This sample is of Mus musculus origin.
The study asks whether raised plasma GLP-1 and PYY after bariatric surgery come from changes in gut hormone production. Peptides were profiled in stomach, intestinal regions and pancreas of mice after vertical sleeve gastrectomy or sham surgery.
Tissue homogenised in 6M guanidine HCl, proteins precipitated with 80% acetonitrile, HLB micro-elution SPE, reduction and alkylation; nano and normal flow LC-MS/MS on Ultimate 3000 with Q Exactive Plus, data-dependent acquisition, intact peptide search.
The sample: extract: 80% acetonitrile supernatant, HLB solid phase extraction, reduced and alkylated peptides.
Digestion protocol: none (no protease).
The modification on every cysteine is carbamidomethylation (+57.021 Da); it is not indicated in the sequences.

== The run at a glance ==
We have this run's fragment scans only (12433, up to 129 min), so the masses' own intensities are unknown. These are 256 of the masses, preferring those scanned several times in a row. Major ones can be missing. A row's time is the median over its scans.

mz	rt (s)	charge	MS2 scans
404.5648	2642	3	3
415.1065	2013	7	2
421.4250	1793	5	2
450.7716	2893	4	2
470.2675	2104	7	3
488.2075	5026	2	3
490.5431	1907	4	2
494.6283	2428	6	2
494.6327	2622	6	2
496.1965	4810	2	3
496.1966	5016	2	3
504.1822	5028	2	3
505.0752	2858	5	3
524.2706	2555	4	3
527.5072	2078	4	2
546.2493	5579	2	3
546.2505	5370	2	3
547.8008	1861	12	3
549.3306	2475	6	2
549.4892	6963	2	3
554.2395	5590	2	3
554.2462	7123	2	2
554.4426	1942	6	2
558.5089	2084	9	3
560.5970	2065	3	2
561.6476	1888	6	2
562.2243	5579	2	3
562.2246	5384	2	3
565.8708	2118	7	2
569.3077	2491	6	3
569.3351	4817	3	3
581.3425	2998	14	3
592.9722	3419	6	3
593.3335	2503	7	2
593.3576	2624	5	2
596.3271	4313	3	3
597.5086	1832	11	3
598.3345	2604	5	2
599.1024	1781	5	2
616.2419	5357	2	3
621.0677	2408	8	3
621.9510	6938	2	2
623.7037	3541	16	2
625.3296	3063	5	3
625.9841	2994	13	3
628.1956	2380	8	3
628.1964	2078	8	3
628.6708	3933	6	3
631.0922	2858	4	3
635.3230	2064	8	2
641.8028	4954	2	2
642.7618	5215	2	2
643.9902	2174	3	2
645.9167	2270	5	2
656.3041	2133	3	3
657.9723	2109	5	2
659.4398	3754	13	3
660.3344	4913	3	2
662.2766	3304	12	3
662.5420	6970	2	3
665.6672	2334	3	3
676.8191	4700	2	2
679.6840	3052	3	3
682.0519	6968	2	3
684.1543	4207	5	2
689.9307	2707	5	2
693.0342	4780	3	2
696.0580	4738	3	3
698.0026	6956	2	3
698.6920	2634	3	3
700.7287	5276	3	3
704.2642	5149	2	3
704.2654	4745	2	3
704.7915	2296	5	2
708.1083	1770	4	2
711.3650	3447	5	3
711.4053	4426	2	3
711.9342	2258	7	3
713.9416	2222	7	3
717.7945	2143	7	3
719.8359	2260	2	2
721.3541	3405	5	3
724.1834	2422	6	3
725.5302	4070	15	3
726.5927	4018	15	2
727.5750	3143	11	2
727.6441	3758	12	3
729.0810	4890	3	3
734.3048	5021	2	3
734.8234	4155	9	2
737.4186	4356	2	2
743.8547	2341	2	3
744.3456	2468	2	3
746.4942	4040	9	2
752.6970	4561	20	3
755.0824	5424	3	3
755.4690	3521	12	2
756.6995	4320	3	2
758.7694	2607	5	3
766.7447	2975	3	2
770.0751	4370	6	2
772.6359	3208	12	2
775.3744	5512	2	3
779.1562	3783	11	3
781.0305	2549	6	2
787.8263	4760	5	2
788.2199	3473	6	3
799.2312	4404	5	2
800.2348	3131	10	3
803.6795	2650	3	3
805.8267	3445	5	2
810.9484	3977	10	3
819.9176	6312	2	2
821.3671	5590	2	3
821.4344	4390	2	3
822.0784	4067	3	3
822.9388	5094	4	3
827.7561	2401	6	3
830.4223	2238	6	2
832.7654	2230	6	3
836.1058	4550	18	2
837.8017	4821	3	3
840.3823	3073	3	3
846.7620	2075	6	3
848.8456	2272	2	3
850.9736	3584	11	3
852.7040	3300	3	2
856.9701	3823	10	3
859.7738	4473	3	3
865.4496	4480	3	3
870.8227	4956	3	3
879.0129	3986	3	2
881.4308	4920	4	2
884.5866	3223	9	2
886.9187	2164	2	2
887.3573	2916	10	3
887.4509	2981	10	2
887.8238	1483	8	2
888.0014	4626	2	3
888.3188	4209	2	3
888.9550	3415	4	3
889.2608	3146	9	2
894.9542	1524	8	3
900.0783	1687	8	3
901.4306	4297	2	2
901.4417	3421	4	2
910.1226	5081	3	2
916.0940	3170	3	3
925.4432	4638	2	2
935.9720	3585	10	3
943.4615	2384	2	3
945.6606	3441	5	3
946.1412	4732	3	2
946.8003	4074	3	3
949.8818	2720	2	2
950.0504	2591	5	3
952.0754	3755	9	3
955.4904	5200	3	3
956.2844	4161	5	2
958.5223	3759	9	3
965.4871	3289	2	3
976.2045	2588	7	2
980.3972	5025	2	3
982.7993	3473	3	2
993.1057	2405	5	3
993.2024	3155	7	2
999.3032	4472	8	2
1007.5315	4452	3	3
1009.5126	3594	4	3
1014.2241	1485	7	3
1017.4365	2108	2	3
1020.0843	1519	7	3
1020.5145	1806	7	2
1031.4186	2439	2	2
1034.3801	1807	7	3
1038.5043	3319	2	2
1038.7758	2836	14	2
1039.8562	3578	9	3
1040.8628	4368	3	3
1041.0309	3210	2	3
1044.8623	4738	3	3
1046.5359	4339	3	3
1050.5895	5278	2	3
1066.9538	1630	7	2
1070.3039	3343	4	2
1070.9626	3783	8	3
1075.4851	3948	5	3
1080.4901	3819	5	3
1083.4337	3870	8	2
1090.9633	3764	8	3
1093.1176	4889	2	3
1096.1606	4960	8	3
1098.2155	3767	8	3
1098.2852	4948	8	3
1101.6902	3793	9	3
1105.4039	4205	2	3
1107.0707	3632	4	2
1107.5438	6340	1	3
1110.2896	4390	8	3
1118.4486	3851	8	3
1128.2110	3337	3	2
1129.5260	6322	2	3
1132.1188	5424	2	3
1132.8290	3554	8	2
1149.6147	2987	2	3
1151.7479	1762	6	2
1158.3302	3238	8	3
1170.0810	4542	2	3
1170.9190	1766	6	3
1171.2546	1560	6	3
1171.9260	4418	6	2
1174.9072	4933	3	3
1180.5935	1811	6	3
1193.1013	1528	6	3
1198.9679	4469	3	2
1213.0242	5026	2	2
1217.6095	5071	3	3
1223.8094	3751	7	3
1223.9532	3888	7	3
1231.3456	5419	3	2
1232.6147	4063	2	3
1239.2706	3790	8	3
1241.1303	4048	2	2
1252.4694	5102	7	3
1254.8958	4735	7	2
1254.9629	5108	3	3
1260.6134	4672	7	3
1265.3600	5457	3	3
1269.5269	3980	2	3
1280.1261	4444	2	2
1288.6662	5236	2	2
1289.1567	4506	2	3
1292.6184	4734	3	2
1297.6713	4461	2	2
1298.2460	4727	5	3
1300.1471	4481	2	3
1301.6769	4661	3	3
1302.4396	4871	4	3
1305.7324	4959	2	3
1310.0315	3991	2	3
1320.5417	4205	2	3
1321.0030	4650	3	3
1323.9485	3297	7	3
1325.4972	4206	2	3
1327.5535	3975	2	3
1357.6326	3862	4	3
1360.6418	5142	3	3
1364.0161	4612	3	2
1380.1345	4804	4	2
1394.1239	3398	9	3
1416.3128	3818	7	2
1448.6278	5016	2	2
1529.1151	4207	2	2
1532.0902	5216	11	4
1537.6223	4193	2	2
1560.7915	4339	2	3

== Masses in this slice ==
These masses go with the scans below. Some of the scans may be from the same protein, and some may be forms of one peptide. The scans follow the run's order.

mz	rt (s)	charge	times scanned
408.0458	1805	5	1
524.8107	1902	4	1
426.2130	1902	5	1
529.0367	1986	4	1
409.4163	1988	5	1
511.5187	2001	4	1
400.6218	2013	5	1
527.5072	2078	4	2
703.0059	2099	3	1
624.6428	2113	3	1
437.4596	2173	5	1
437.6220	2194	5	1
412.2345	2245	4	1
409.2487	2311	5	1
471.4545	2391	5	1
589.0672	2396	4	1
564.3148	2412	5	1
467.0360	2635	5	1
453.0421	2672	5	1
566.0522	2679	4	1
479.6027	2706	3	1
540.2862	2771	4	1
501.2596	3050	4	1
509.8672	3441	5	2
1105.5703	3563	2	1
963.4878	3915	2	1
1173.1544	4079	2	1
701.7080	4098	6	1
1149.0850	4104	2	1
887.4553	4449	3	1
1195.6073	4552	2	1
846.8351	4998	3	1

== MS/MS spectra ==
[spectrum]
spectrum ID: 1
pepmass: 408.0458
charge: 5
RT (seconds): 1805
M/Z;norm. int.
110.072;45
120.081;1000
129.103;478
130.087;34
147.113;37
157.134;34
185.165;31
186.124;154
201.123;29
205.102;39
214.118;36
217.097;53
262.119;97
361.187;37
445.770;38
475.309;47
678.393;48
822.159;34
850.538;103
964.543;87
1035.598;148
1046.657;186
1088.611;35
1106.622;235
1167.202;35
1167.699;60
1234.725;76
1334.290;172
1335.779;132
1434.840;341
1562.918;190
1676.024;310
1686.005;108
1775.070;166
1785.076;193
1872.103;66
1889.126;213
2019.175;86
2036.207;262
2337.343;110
First choice: FNVLKVTKAAGTKKQFQK
Probability correct: 99%
Could also be: n/a
Assignments:
- F immonium, 120.081
- y(1)-H2O, 129.103
- y(1)-NH3, 130.087
- y(1), 147.113
- int. NV-CO, 186.124
- int. VT, 201.123
- int. NV, 214.118
- b(2), 262.119
- b(3), 361.187
- y(5), 678.393
- y(8), 964.543
- y(9), 1035.598
- y(10)-H2O, 1088.611
- y(10), 1106.622
- y(11), 1234.725
- y(12), 1335.779
- y(13), 1434.840
- y(14), 1562.918
- y(15), 1676.024
- y(16), 1775.070
- b(17)-H2O, 1872.103
- y(17), 1889.126
- p, 2036.207

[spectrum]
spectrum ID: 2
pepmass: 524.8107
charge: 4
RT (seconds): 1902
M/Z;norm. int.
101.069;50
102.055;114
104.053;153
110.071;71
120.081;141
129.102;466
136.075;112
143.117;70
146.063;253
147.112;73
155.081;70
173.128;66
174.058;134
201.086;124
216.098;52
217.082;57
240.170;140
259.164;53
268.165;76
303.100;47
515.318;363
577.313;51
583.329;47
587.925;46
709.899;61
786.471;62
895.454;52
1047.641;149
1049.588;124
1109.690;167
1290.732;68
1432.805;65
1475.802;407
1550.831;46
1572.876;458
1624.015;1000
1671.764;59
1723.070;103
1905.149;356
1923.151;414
First choice: (ac)-MEAVPEKKKKVATVPGTLK
Probability correct: 90%
Could also be: n/a
Assignments:
- E immonium, 102.055
- M immonium, 104.053
- y(1)-H2O, 129.102
- a(1), 146.063
- y(1), 147.112
- int. PG, 155.081
- b(1), 174.058
- int. EA, 201.086
- int. AVP, 268.165
- b(2), 303.100
- y(5), 515.318
- y(8), 786.471
- y(15), 1624.015
- y(16), 1723.070
- y(18)-H2O, 1905.149
- y(18), 1923.151

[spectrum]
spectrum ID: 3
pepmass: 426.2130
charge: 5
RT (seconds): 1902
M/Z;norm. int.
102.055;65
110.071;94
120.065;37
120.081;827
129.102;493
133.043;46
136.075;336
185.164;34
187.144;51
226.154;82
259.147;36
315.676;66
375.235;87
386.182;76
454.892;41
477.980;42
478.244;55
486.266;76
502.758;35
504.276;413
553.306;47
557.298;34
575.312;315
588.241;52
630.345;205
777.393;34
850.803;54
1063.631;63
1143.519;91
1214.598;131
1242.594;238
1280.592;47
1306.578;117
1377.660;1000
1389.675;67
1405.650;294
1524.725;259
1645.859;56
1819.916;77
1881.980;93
First choice: PKCPKCDKEVYFAERVT
Probability correct: 98%
Could also be: n/a
Assignments:
- y(1)-H2O, 102.055
- y(1), 120.065
- F immonium, 120.081
- C(cam) immonium, 133.043
- Y immonium, 136.075
- b(2), 226.154
- y(3), 375.235
- b(3), 386.182
- y(4)-H2O, 486.266
- y(4), 504.276
- y(5)-H2O, 557.298
- y(5), 575.312
- b(9), 1143.519
- a(10), 1214.598
- b(10), 1242.594
- a(11), 1377.660
- b(11), 1405.650

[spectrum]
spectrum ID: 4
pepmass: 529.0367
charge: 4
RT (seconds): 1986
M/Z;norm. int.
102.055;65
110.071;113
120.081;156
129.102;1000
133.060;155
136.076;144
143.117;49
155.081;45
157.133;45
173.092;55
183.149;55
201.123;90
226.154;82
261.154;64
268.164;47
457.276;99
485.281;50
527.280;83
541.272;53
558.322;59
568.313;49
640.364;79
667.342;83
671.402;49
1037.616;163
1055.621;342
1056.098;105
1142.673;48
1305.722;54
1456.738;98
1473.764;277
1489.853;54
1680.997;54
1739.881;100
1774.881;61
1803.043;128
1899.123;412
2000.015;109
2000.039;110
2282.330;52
First choice: IPKSVDWREKGCVTPVKN
Probability correct: 90%
Could also be: n/a
Assignments:
- E immonium, 102.055
- y(1), 133.060
- a(2), 183.149
- y(2), 261.154
- y(4), 457.276
- int. PKSVD, 527.280
- y(5), 558.322
- b(6), 640.364
- y(17)+++, 667.342
- b(12), 1456.738
- y(12), 1473.764
- y(15), 1774.881
- y(17), 2000.039

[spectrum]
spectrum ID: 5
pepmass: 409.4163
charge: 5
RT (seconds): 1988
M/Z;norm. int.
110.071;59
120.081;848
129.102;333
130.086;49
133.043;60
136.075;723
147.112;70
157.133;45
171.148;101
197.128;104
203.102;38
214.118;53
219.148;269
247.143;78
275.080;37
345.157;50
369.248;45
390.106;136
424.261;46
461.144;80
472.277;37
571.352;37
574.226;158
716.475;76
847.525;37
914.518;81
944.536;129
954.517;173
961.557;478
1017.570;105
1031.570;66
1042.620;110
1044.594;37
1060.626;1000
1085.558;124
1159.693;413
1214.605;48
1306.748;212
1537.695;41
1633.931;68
First choice: IACNDYFVVNMKQKGKK
Probability correct: 99%
Could also be: n/a
Assignments:
- F immonium, 120.081
- y(1)-H2O, 129.102
- y(1)-NH3, 130.086
- C(cam) immonium, 133.043
- Y immonium, 136.075
- y(1), 147.112
- a(2), 157.133
- int. VN, 214.118
- int. FV-CO, 219.148
- int. FV, 247.143
- int. CN, 275.080
- b(3), 345.157
- int. CND, 390.106
- y(7)++, 424.261
- int. ACND, 461.144
- y(5)-NH3, 571.352
- b(5), 574.226
- y(6), 716.475
- y(8)-NH3, 944.536
- y(8), 961.557
- y(9), 1060.626
- y(10), 1159.693

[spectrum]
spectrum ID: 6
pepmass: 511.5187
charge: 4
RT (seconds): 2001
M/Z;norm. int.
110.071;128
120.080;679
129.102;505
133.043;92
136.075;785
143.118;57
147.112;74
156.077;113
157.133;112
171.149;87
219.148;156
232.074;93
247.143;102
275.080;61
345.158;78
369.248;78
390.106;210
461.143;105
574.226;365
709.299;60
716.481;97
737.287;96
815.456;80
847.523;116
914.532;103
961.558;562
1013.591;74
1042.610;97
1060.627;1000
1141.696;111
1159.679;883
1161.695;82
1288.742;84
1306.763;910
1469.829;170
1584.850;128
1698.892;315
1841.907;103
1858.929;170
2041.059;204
The same neutral mass as scan 5, at another charge and at about the same time. The peaks in common include scan 5's b(3), b(5), y(1), y(6), y(8) and y(9).
First choice: IACNDYFVVNMKQKGKK
Probability correct: 99%
Could also be: n/a
Assignments:
- F immonium, 120.080
- y(1)-H2O, 129.102
- C(cam) immonium, 133.043
- Y immonium, 136.075
- y(1), 147.112
- a(2), 157.133
- int. FV-CO, 219.148
- int. AC, 232.074
- int. FV, 247.143
- int. CN, 275.080
- b(3), 345.158
- int. CND, 390.106
- int. ACND, 461.143
- b(5), 574.226
- a(6), 709.299
- y(6), 716.481
- b(6), 737.287
- y(7), 847.523
- y(8), 961.558
- y(9), 1060.627
- y(11), 1306.763
- y(12), 1469.829
- y(13), 1584.850
- y(14), 1698.892
- y(15)-NH3, 1841.907
- y(15), 1858.929

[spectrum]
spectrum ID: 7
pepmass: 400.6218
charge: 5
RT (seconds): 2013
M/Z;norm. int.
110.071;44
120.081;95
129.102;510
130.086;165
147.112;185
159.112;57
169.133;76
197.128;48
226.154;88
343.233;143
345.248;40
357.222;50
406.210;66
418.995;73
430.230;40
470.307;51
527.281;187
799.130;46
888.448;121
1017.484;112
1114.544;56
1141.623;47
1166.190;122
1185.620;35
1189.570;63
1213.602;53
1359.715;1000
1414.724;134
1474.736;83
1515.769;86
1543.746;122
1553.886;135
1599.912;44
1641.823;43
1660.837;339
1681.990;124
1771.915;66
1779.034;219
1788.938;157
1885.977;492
Relative to scan 4, this peptide measures about 114.05 Da lighter. Shifted by that mass: scan 4's y(2) to 147.112 (y(1) here), y(4) to 343.233 (y(3) here), y(12) to 1359.715 (y(11) here), y(15) to 1660.837 (y(14) here), y(17) to 1885.977 (y(16) here).
First choice: IPKSVDWREKGCVTPVK
Probability correct: 90%
Could also be: n/a
Assignments:
- y(1)-H2O, 129.102
- y(1)-NH3, 130.086
- y(1), 147.112
- int. PV-CO, 169.133
- int. PV, 197.128
- int. PK, 226.154
- y(3), 343.233
- int. KSVD, 430.230
- int. PKSVD, 527.281
- y(11), 1359.715
- y(12), 1474.736
- y(14), 1660.837
- y(15)-NH3, 1771.915
- y(15), 1788.938
- y(16), 1885.977

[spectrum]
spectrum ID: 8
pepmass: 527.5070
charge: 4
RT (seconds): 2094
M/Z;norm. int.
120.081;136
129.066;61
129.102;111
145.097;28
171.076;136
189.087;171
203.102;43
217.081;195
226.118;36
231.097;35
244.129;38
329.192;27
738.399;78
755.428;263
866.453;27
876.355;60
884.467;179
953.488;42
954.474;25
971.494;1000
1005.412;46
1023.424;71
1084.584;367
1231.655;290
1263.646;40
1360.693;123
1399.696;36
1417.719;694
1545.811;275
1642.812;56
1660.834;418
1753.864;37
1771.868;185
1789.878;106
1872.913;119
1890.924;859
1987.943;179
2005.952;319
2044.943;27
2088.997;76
First choice: TDTEDKGEFLSEGGGVRGPR
Probability correct: 99%
Could also be: n/a
Assignments:
- F immonium, 120.081
- a(2), 189.087
- int. TE-CO, 203.102
- b(2), 217.081
- int. TE, 231.097
- int. DK, 244.129
- y(3), 329.192
- y(8)-NH3, 738.399
- y(8), 755.428
- y(9)-H2O, 866.453
- b(8), 876.355
- y(9), 884.467
- y(10)-H2O, 953.488
- y(10)-NH3, 954.474
- y(10), 971.494
- b(9)-H2O, 1005.412
- b(9), 1023.424
- y(11), 1084.584
- y(12), 1231.655
- y(13), 1360.693
- y(14)-H2O, 1399.696
- y(14), 1417.719
- y(15), 1545.811
- y(16)-H2O, 1642.812
- y(16), 1660.834
- y(17)-H2O, 1771.868
- y(17), 1789.878
- y(18)-H2O, 1872.913
- y(18), 1890.924
- y(19)-H2O, 1987.943
- y(19), 2005.952

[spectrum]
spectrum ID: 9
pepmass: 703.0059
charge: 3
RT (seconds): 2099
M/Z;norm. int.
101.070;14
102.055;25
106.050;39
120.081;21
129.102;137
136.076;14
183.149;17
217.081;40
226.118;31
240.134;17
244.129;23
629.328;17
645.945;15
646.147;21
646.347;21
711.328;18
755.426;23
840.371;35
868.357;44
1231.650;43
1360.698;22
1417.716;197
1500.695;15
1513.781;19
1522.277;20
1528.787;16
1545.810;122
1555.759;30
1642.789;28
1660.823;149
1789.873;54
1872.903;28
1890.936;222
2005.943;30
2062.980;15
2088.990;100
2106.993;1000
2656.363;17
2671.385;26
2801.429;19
The same neutral mass as scan 8, in a different charge state and at about the same time. Shared peaks include scan 8's y(12), y(13), y(14), y(15), y(16), y(17), y(18) and y(19).
First choice: TDTEDKGEFLSEGGGVRGPR
Probability correct: 90%
Could also be: n/a
Assignments:
- E immonium, 102.055
- F immonium, 120.081
- b(2), 217.081
- y(8), 755.426
- y(12), 1231.650
- y(13), 1360.698
- y(14), 1417.716
- y(15)-NH3, 1528.787
- y(15), 1545.810
- y(16), 1660.823
- y(17), 1789.873
- y(18)-H2O, 1872.903
- y(18), 1890.936
- y(19), 2005.943
- p, 2106.993

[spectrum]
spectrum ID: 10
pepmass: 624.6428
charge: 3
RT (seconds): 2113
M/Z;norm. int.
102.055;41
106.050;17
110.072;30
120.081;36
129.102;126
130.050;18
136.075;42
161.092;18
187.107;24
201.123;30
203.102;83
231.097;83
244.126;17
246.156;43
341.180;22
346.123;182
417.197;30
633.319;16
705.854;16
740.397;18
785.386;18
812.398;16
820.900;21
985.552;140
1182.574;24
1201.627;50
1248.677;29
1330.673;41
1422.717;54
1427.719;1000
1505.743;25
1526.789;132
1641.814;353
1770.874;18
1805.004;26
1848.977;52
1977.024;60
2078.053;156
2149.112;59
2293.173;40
First choice: TEDVPETDARVVGGAEAR
Probability correct: 90%
Could also be: n/a
Assignments:
- E immonium, 102.055
- a(2), 203.102
- b(2), 231.097
- y(2), 246.156
- b(3), 346.123
- y(14)-NH3++, 705.854
- y(8)-H2O, 740.397
- y(10), 985.552
- y(12), 1201.627
- y(13), 1330.673
- y(14), 1427.719
- y(15), 1526.789
- y(16), 1641.814
- y(17), 1770.874

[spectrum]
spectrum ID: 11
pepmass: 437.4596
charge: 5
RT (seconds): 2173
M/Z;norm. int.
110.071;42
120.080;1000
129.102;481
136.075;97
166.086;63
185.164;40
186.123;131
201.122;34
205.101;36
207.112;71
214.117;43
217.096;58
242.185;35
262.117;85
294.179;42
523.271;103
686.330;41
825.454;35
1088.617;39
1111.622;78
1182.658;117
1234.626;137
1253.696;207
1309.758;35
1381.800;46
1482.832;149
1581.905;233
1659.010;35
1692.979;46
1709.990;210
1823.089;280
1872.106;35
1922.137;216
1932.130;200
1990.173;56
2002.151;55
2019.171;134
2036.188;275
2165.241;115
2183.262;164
Compared with scan 1, this peptide measures about 147.07 Da heavier. Recurring here: scan 1's b(2). Shifted by that mass: that scan's y(1) to 294.179 (y(2) here), y(5) to 825.454 (y(6) here), y(8) to 1111.622 (y(9) here), y(9) to 1182.658 (y(10) here), y(10) to 1253.696 (y(11) here).
First choice: FNVLKVTKAAGTKKQFQKF
Probability correct: 99%
Could also be: n/a
Assignments:
- F immonium, 120.080
- y(1), 166.086
- int. NV-CO, 186.123
- int. VT, 201.122
- int. NV, 214.117
- int. LK, 242.185
- b(2), 262.117
- y(2), 294.179
- y(6), 825.454
- y(9), 1111.622
- y(10), 1182.658
- y(11), 1253.696
- y(12), 1381.800
- y(13), 1482.832
- y(14), 1581.905
- y(15)-NH3, 1692.979
- y(15), 1709.990
- y(16), 1823.089
- y(17), 1922.137
- y(18)-NH3, 2019.171
- y(18), 2036.188
- p, 2183.262

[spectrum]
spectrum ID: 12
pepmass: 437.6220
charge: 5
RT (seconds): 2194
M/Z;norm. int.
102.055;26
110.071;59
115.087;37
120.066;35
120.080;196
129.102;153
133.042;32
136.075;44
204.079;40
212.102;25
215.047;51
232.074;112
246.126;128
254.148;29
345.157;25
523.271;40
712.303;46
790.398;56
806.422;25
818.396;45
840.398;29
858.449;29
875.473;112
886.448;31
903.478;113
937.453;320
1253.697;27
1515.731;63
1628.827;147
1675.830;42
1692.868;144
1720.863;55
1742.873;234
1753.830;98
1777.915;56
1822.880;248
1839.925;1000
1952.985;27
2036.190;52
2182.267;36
First choice: ACLPNLERVGHPKERCFT
Probability correct: 99%
Could also be: n/a
Assignments:
- y(1)-H2O, 102.055
- H immonium, 110.071
- y(1), 120.066
- F immonium, 120.080
- C(cam) immonium, 133.042
- a(2), 204.079
- int. PN, 212.102
- b(2), 232.074
- b(3), 345.157
- y(5), 712.303
- int. PKERCF, 818.396
- y(6), 840.398
- y(7), 937.453
- y(12), 1515.731
- y(13), 1628.827
- y(14), 1742.873
- y(15)-NH3, 1822.880
- y(15), 1839.925
- y(16), 1952.985

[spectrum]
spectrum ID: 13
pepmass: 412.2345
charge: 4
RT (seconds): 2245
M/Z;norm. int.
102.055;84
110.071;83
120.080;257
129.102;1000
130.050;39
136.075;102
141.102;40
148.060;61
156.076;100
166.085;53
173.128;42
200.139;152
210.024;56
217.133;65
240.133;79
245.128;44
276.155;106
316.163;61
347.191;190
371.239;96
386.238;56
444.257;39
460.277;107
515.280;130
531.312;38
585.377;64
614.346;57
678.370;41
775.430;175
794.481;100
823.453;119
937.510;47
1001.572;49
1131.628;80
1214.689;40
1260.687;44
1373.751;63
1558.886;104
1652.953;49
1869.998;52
First choice: SGKIEVEKPFAIAKE
Probability correct: 99%
Could also be: n/a
Assignments:
- E immonium, 102.055
- F immonium, 120.080
- y(1)-H2O, 130.050
- y(1), 148.060
- y(2), 276.155
- int. PFA, 316.163
- y(3), 347.191
- b(4), 386.238
- int. KPFA, 444.257
- y(4), 460.277
- b(5), 515.280
- y(5), 531.312
- b(6), 614.346
- y(6), 678.370
- y(7), 775.430
- p++, 823.453
- y(10), 1131.628
- y(11), 1260.687
- y(12), 1373.751
- y(14), 1558.886

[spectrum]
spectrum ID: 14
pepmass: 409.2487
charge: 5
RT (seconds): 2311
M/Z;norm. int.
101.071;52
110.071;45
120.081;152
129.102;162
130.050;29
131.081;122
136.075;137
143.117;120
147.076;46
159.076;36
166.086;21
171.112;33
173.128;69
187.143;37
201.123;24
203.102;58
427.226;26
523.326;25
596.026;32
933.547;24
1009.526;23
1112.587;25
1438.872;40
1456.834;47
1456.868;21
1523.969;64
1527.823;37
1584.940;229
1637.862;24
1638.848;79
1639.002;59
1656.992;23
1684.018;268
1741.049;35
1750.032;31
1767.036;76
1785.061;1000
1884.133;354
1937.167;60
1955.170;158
First choice: SAVTVKSAIRRLKELKDQ
Probability correct: 90%
Could also be: n/a
Assignments:
- Q immonium, 101.071
- y(1)-NH3, 130.050
- a(2), 131.081
- int. AV-CO, 143.117
- y(1), 147.076
- b(2), 159.076
- int. AV, 171.112
- int. VT-CO, 173.128
- int. VT, 201.123
- y(12), 1456.868
- y(13), 1584.940
- y(14), 1684.018
- y(15), 1785.061
- y(16), 1884.133
- y(17)-H2O, 1937.167
- y(17), 1955.170

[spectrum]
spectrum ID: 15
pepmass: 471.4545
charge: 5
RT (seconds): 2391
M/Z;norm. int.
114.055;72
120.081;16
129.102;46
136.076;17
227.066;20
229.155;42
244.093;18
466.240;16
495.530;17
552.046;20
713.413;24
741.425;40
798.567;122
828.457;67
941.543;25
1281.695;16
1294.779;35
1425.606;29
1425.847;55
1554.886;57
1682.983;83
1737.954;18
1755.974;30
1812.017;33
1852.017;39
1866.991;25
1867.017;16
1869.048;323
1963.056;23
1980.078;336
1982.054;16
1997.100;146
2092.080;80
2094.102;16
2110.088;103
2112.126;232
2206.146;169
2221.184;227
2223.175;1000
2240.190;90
First choice: (ac)-AQDQGEKENPMRELRIRKL
Probability correct: 99%
Could also be: n/a
Assignments:
- b(1), 114.055
- int. QD, 244.093
- y(6), 798.567
- y(10)-NH3, 1294.779
- y(11), 1425.847
- y(12), 1554.886
- y(13), 1682.983
- y(14), 1812.017
- y(15)-NH3, 1852.017
- y(15), 1869.048
- y(16)-NH3, 1980.078
- y(16), 1997.100
- y(17), 2112.126
- y(18)-NH3, 2223.175
- y(18), 2240.190

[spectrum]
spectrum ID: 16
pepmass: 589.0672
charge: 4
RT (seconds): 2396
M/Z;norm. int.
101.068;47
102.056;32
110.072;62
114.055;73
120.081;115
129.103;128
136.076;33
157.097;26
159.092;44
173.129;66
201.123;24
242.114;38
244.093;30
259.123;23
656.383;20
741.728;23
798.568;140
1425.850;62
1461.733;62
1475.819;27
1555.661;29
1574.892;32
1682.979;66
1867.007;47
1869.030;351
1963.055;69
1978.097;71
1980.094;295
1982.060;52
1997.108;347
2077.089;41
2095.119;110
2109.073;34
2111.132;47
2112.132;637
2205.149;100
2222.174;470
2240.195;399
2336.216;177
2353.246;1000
Same neutral mass as scan 15, in a different charge state and at about the same time. The peaks in common include scan 15's b(1), y(6), y(11), y(13), y(15), y(16), y(17) and y(18).
First choice: (ac)-AQDQGEKENPMRELRIRKL
Probability correct: 90%
Could also be: n/a
Assignments:
- E immonium, 102.056
- b(1), 114.055
- b(2), 242.114
- int. QD, 244.093
- y(6), 798.568
- y(11), 1425.850
- y(13), 1682.979
- y(15), 1869.030
- y(16)-NH3, 1980.094
- y(16), 1997.108
- y(17)-NH3, 2095.119
- y(17), 2112.132
- y(18), 2240.195
- p, 2353.246

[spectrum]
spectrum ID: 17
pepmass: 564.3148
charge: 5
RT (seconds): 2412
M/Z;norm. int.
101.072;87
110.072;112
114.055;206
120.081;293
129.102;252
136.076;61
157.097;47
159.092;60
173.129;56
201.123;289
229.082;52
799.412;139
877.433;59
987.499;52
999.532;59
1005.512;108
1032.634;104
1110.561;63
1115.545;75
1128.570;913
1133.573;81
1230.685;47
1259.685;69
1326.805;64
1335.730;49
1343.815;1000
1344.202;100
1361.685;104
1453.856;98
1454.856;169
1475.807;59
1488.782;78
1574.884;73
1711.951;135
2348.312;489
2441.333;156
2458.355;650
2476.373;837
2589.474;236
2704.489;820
First choice: (ac)-ADIQTERAYQKQPTIFQNKKRVL
Probability correct: 90%
Could also be: n/a
Assignments:
- Q immonium, 101.072
- b(1), 114.055
- F immonium, 120.081
- Y immonium, 136.076
- b(2), 229.082
- y(8), 1032.634
- y(11), 1343.815
- y(12)-H2O, 1453.856
- y(12)-NH3, 1454.856
- y(19), 2348.312
- y(20)-H2O, 2458.355
- y(20), 2476.373
- y(21), 2589.474
- y(22), 2704.489

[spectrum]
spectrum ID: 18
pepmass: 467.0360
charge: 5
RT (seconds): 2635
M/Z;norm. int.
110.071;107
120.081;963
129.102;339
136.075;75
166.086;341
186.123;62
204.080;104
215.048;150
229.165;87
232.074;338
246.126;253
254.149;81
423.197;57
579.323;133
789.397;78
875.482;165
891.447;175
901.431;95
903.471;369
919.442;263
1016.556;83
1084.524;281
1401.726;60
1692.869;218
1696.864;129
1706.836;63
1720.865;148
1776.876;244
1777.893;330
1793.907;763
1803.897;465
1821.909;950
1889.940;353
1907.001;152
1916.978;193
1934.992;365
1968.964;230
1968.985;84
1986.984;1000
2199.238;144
Compared with scan 12, this peptide measures about 147.07 Da heavier. Recurring here: that scan's b(2). Moved by the same mass: that scan's y(7) to 1084.524 (y(8) here), y(14) to 1889.940 (y(15) here), y(15) to 1986.984 (y(16) here).
First choice: ACLPNLERVGHPKERCFTF
Probability correct: 90%
Could also be: n/a
Assignments:
- H immonium, 110.071
- F immonium, 120.081
- y(1), 166.086
- a(2), 204.080
- b(2), 232.074
- y(8), 1084.524
- y(15), 1889.940
- y(16)-H2O, 1968.985
- y(16), 1986.984

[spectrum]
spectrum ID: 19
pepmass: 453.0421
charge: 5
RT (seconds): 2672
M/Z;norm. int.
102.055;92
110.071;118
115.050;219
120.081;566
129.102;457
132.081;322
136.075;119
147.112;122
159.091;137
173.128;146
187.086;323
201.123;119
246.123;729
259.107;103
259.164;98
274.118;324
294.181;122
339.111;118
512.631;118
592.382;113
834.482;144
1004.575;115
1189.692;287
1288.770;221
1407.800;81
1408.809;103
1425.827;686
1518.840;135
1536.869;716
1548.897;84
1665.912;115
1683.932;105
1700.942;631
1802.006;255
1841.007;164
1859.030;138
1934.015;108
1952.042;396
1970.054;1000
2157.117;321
First choice: SWEGTFQHVGKAVNQGKIFK
Probability correct: 99%
Could also be: n/a
Assignments:
- E immonium, 102.055
- H immonium, 110.071
- F immonium, 120.081
- y(1)-H2O, 129.102
- y(1), 147.112
- W immonium, 159.091
- a(2), 246.123
- b(2), 274.118
- y(2), 294.181
- y(5), 592.382
- y(7), 834.482
- y(9), 1004.575
- y(11), 1189.692
- y(12), 1288.770
- y(13)-NH3, 1408.809
- y(13), 1425.827
- y(14)-NH3, 1536.869
- y(15)-NH3, 1683.932
- y(15), 1700.942
- y(16), 1802.006
- y(17)-H2O, 1841.007
- y(17), 1859.030
- y(18)-H2O, 1970.054
- y(19)-NH3, 2157.117

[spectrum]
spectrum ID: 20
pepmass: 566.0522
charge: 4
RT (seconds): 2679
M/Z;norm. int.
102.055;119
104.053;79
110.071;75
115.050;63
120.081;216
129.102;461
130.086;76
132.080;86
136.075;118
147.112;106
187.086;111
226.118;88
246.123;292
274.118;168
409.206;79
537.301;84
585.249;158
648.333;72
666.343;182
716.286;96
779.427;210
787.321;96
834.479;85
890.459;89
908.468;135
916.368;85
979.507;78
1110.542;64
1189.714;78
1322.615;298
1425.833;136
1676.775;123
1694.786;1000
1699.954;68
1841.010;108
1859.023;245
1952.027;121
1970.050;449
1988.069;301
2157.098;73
Same neutral mass as scan 19, in a different charge state and at about the same time. Shared peaks include that scan's b(2), y(1), y(7), y(11), y(13) and y(17).
First choice: SWEGTFQHVGKAVNQGKIFK
Probability correct: 90%
Could also be: n/a
Assignments:
- E immonium, 102.055
- H immonium, 110.071
- F immonium, 120.081
- y(1)-H2O, 129.102
- y(1)-NH3, 130.086
- y(1), 147.112
- a(2), 246.123
- b(2), 274.118
- y(7), 834.479
- y(11), 1189.714
- y(13), 1425.833
- y(17)-H2O, 1841.010
- y(17), 1859.023
- y(18)-H2O, 1970.050
- y(18), 1988.069
- y(19)-NH3, 2157.098

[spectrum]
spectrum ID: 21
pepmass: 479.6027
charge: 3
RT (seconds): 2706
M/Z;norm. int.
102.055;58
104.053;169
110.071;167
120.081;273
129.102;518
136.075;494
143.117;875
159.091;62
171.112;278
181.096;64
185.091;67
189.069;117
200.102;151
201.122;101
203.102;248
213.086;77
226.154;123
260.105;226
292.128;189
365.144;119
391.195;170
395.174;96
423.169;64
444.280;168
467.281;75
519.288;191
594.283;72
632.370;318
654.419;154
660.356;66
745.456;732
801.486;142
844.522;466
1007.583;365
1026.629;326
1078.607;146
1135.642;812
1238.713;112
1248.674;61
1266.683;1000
First choice: AVMGAYVLLKRES
Probability correct: 99%
Could also be: n/a
Assignments:
- E immonium, 102.055
- M immonium, 104.053
- Y immonium, 136.075
- a(2), 143.117
- b(2), 171.112
- int. MG, 189.069
- int. MGA, 260.105
- int. GAY, 292.128
- y(3), 391.195
- int. MGAY, 423.169
- y(4), 519.288
- y(5), 632.370
- y(6), 745.456
- y(7), 844.522
- y(8), 1007.583
- y(10), 1135.642
- y(11)-H2O, 1248.674
- y(11), 1266.683

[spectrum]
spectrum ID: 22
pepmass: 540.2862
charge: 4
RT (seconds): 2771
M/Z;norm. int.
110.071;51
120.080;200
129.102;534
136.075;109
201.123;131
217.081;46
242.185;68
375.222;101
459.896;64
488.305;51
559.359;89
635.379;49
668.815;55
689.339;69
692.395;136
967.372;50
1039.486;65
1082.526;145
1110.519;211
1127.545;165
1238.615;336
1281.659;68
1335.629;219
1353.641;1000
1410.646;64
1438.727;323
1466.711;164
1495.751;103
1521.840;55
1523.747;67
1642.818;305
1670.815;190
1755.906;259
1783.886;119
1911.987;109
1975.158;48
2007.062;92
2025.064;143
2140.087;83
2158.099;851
First choice: RQCFRQYAKDIGFIKLD
Probability correct: 99%
Could also be: n/a
Assignments:
- F immonium, 120.080
- Y immonium, 136.075
- int. IK, 242.185
- y(3), 375.222
- y(4), 488.305
- y(5), 635.379
- b(10)-NH3++, 668.815
- y(6), 692.395
- b(7), 1039.486
- a(8), 1082.526
- b(8), 1110.519
- b(9), 1238.615
- b(10)-H2O, 1335.629
- b(10), 1353.641
- a(11), 1438.727
- b(11), 1466.711
- a(12), 1495.751
- b(12), 1523.747
- a(13), 1642.818
- b(13), 1670.815
- a(14), 1755.906
- b(14), 1783.886
- b(15), 1911.987
- b(16)-H2O, 2007.062
- b(16), 2025.064
- p, 2158.099

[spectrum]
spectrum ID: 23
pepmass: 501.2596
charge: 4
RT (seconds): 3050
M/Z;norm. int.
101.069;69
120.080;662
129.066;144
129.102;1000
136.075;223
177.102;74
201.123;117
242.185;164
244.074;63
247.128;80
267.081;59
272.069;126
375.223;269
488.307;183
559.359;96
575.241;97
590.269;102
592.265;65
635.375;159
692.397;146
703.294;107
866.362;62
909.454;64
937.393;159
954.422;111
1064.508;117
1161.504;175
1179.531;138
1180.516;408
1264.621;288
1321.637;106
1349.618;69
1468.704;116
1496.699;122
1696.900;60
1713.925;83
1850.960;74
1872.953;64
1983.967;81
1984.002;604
Relative to scan 22, the neutral mass is about 156.11 Da lighter. Recurring here: scan 22's y(3), y(4), y(5) and y(6). Moved by the same mass: scan 22's b(8) to 954.422 (b(7) here).
First choice: QCFRQYAKDIGFIKLD
Probability correct: 99%
Could also be: n/a
Assignments:
- a(1), 101.069
- F immonium, 120.080
- Y immonium, 136.075
- int. IK, 242.185
- y(2), 247.128
- b(2)-NH3, 272.069
- y(3), 375.223
- y(4), 488.307
- b(4)-NH3, 575.241
- b(9)-H2O++, 590.269
- b(4), 592.265
- y(5), 635.375
- y(6), 692.397
- b(5)-NH3, 703.294
- b(6)-NH3, 866.362
- b(7)-NH3, 937.393
- b(7), 954.422
- b(8)-H2O, 1064.508
- b(9)-H2O, 1179.531
- b(9)-NH3, 1180.516
- b(12)-H2O, 1496.699
- y(14)-NH3, 1696.900
- y(14), 1713.925
- b(15)-H2O, 1850.960

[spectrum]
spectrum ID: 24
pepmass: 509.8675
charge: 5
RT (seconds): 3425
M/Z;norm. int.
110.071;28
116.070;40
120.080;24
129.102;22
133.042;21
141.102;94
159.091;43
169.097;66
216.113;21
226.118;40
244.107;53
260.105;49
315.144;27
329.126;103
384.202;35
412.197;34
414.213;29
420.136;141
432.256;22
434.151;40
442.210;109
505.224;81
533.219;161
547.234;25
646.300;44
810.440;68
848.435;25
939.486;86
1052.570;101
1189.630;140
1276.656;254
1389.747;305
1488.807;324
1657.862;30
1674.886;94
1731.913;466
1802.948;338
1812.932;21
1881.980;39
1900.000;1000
First choice: VCCLLPAGWVLSHLESYKKRE
Probability correct: 99%
Could also be: n/a
Assignments:
- H immonium, 110.071
- C(cam) immonium, 133.042
- int. PA-CO, 141.102
- W immonium, 159.091
- int. PA, 169.097
- int. GW-CO, 216.113
- int. PAG, 226.118
- int. GW, 244.107
- b(2), 260.105
- int. AGW, 315.144
- int. PAGW, 412.197
- int. AGWV, 414.213
- b(3), 420.136
- y(3), 432.256
- int. CCL, 434.151
- a(4), 505.224
- b(4), 533.219
- int. CCLL, 547.234
- b(5), 646.300
- y(6), 810.440
- y(7), 939.486
- y(8), 1052.570
- y(9), 1189.630
- y(10), 1276.656
- y(11), 1389.747
- y(12), 1488.807
- y(13)-NH3, 1657.862
- y(13), 1674.886
- y(14), 1731.913
- y(15), 1802.948
- y(16)-H2O, 1881.980
- y(16), 1900.000

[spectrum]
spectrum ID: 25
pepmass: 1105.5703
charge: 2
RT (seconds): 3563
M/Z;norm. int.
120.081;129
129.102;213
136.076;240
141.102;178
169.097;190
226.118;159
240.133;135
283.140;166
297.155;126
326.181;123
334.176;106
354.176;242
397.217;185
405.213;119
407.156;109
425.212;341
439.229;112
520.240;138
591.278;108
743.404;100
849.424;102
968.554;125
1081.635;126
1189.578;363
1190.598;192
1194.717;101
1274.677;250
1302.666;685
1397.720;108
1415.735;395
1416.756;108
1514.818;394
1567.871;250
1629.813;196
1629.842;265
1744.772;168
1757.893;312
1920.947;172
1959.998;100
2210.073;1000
First choice: LLSDRSASTSGGGILVDAGYLAS
Probability correct: 90%
Could also be: n/a
Assignments:
- Y immonium, 136.076
- int. GYL, 334.176
- int. AGYL, 405.213
- int. DAGY, 407.156
- b(7), 743.404
- b(13), 1189.578
- b(14), 1302.666
- b(15)-H2O, 1397.720
- b(15), 1415.735
- b(16), 1514.818
- b(17), 1629.842
- b(19), 1757.893
- b(20), 1920.947

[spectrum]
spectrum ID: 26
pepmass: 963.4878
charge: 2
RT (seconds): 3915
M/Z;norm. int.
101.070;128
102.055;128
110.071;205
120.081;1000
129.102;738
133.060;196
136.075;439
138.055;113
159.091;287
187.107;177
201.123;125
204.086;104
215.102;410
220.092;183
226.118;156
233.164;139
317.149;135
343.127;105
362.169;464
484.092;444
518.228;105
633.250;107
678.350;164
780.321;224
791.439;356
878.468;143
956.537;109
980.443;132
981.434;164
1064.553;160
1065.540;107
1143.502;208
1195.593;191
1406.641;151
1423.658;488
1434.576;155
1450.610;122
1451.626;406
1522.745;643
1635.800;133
First choice: TRVSAYISWMNNVIASN
Probability correct: 90%
Could also be: n/a
Assignments:
- y(1), 133.060
- Y immonium, 136.075
- W immonium, 159.091
- y(2), 220.092
- b(6), 678.350
- b(7), 791.439
- b(8), 878.468
- b(9), 1064.553
- b(10), 1195.593
- b(12)-NH3, 1406.641
- b(12), 1423.658
- b(13), 1522.745
- b(14), 1635.800

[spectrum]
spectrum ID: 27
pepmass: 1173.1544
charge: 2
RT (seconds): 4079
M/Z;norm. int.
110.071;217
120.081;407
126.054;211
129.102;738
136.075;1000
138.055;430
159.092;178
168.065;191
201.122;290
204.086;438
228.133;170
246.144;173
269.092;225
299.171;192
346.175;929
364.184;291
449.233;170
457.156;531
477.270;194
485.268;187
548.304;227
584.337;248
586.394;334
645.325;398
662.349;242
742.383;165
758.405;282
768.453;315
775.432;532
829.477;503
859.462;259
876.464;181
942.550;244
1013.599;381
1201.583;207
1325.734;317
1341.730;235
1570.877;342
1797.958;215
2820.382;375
First choice: VTYLANLTQSQIALNEKLVNL
Probability correct: 99%
Could also be: n/a
Assignments:
- Y immonium, 136.075
- b(2), 201.122
- y(2)-H2O, 228.133
- y(2), 246.144
- int. LAN, 299.171
- b(3)-H2O, 346.175
- b(3), 364.184
- b(4), 477.270
- int. LNEK, 485.268
- b(5), 548.304
- y(5), 586.394
- b(6)-NH3, 645.325
- b(6), 662.349
- b(7)-NH3, 758.405
- b(7), 775.432
- y(7), 829.477
- b(8)-NH3, 859.462
- y(8), 942.550
- y(9), 1013.599
- y(14), 1570.877

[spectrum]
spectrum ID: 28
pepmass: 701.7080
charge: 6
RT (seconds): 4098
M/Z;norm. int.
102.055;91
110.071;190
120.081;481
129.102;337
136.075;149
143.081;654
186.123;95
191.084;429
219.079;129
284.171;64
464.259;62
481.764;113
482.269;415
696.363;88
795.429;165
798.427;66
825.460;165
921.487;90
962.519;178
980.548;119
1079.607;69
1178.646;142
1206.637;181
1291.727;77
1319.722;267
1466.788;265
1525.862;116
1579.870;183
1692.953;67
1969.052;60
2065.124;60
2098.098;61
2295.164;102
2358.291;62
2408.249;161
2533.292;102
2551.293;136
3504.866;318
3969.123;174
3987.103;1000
First choice: no peptide assigned

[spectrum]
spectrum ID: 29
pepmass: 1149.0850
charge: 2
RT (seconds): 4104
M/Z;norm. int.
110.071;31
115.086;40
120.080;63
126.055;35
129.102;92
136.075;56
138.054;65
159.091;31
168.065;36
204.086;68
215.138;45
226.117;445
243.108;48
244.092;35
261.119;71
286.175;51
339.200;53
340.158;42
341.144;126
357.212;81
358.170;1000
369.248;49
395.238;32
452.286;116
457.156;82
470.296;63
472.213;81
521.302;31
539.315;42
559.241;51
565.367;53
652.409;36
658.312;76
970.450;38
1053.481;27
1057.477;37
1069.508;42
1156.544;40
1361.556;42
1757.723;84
First choice: TIAALLSPYSYSTTAVVSNPQN
Probability correct: 90%
Could also be: n/a
Assignments:
- Y immonium, 136.075
- b(2), 215.138
- int. PQ, 226.117
- y(2)-H2O, 243.108
- y(2)-NH3, 244.092
- y(2), 261.119
- b(3), 286.175
- b(4)-H2O, 339.200
- y(3)-H2O, 340.158
- y(3)-NH3, 341.144
- b(4), 357.212
- y(3), 358.170
- int. IAAL, 369.248
- b(5)-H2O, 452.286
- b(5), 470.296
- y(4), 472.213
- y(5), 559.241
- b(6)-H2O, 565.367
- y(6), 658.312

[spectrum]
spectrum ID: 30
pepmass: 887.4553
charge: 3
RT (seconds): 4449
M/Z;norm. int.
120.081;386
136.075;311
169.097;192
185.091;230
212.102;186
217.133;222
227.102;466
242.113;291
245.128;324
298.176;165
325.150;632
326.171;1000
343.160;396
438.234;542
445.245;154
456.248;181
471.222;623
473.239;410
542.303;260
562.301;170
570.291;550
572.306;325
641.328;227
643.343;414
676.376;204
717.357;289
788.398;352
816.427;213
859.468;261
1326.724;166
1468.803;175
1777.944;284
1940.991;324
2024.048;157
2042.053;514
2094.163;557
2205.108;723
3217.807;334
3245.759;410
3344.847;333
First choice: (ac)-AAGTLYTYPENWRAFKALIAAQY
Probability correct: 90%
Could also be: n/a
Assignments:
- F immonium, 120.081
- Y immonium, 136.075
- b(2), 185.091
- b(3), 242.113
- b(4)-H2O, 325.150
- b(4), 343.160
- b(5)-H2O, 438.234
- b(5), 456.248
- y(15), 1777.944
- y(16), 1940.991
- y(17)-H2O, 2024.048
- y(17), 2042.053
- y(18), 2205.108

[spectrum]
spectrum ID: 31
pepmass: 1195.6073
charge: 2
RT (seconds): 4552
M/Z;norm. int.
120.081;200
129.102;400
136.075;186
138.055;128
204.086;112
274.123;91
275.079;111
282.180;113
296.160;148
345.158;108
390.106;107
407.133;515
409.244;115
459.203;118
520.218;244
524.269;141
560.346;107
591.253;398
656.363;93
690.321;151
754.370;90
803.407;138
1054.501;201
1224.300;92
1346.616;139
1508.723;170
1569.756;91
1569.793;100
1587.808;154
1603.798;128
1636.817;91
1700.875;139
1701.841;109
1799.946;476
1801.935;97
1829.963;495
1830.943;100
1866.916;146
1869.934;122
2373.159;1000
First choice: (pyro)-QAILDETKGDYEKILVALCGGN
Probability correct: 90%
Could also be: n/a
Assignments:
- Y immonium, 136.075
- int. LC, 274.123
- int. CGG, 275.079
- b(3), 296.160
- int. ALC, 345.158
- y(4)-NH3, 390.106
- y(4), 407.133
- b(4), 409.244
- y(5), 520.218
- b(5), 524.269
- y(6), 591.253
- y(7), 690.321
- b(7), 754.370
- y(8), 803.407
- b(10), 1054.501
- b(12), 1346.616
- y(14), 1508.723
- b(14)-H2O, 1569.793
- b(14), 1587.808
- y(15), 1636.817
- b(15), 1700.875
- b(16), 1799.946
- y(17), 1866.916

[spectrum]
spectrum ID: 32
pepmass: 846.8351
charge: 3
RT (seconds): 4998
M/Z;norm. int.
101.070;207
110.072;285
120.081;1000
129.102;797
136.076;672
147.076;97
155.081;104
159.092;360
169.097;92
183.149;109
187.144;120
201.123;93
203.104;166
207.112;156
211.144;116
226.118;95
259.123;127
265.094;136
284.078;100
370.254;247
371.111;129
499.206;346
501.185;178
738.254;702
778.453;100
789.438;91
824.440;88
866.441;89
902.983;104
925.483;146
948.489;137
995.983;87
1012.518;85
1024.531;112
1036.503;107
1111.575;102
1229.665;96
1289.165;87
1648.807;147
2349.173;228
First choice: unidentified

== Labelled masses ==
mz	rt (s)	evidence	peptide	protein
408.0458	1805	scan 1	FNVLKVTKAAGTKKQFQK	Rps11
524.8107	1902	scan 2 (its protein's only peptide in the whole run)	(ac)-MEAVPEKKKKVATVPGTLK	Rpl7 (rests on one peptide)
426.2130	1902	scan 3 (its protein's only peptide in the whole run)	PKCPKCDKEVYFAERVT	Crip1 (rests on one peptide)
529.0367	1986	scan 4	IPKSVDWREKGCVTPVKN	Ctsl
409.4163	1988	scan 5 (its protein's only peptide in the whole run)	IACNDYFVVNMKQKGKK	S100a10 (rests on one peptide)
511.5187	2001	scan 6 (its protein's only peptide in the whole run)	IACNDYFVVNMKQKGKK	S100a10 (rests on one peptide)
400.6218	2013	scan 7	IPKSVDWREKGCVTPVK	Ctsl
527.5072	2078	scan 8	TDTEDKGEFLSEGGGVRGPR	Fga
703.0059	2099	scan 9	TDTEDKGEFLSEGGGVRGPR	Fga
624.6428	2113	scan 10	TEDVPETDARVVGGAEAR	Cela1
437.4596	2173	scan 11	FNVLKVTKAAGTKKQFQKF	Rps11
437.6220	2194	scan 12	ACLPNLERVGHPKERCFT	Cyb5r3
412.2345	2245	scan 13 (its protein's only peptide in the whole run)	SGKIEVEKPFAIAKE	Ppib (rests on one peptide)
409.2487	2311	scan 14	SAVTVKSAIRRLKELKDQ	Rpl37a
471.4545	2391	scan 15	(ac)-AQDQGEKENPMRELRIRKL	Rpl11
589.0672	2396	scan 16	(ac)-AQDQGEKENPMRELRIRKL	Rpl11
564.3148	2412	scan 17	(ac)-ADIQTERAYQKQPTIFQNKKRVL	Rps11
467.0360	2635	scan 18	ACLPNLERVGHPKERCFTF	Cyb5r3
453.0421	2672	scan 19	SWEGTFQHVGKAVNQGKIFK	Eef1g
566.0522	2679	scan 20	SWEGTFQHVGKAVNQGKIFK	Eef1g
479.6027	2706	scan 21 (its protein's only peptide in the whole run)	AVMGAYVLLKRES	Sec11c (rests on one peptide)
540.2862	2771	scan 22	RQCFRQYAKDIGFIKLD	Rps29
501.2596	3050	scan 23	QCFRQYAKDIGFIKLD	Rps29
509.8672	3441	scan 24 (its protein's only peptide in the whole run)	VCCLLPAGWVLSHLESYKKRE	Cox8a (rests on one peptide)
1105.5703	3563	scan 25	LLSDRSASTSGGGILVDAGYLAS	Cbr2
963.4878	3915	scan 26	TRVSAYISWMNNVIASN	Cela1
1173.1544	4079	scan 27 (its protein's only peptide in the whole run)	VTYLANLTQSQIALNEKLVNL	Eif3f (rests on one peptide)
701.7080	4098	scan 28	unknown	-
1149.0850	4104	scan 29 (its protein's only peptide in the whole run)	TIAALLSPYSYSTTAVVSNPQN	Ttr (rests on one peptide)
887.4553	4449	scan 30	(ac)-AAGTLYTYPENWRAFKALIAAQY	Eef1g
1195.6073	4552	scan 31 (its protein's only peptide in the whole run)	(pyro)-QAILDETKGDYEKILVALCGGN	Anxa1 (rests on one peptide)
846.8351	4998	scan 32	unknown	-

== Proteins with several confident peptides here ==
- Scans 1, 11 and 17: 3 peptides of Small ribosomal subunit protein uS17 (Rps11, P62281). These scans cover residues 2-24 and 140-158 of its 158 residues.
- Scans 4 and 7: 2 peptides of Procathepsin L (Ctsl, P06797). These scans cover residues 114-131 of its 334 residues.
- Scans 10 and 26: 2 peptides of Chymotrypsin-like elastase family member 1 (Cela1, Q91X79). These scans cover residues 17-34 and 250-266 of its 266 residues.
- Scans 12 and 18: 2 peptides of NADH-cytochrome b5 reductase 3 (Cyb5r3, Q9DCN2). These scans cover residues 283-301 of its 301 residues.
- Scans 19, 20 and 30: 2 peptides of Elongation factor 1-gamma (Eef1g, Q9D8N0). These scans cover residues 2-24 and 418-437 of its 437 residues.
- Scans 22 and 23: 2 peptides of Small ribosomal subunit protein uS14 (Rps29, P62274). These scans cover residues 40-56 of its 56 residues.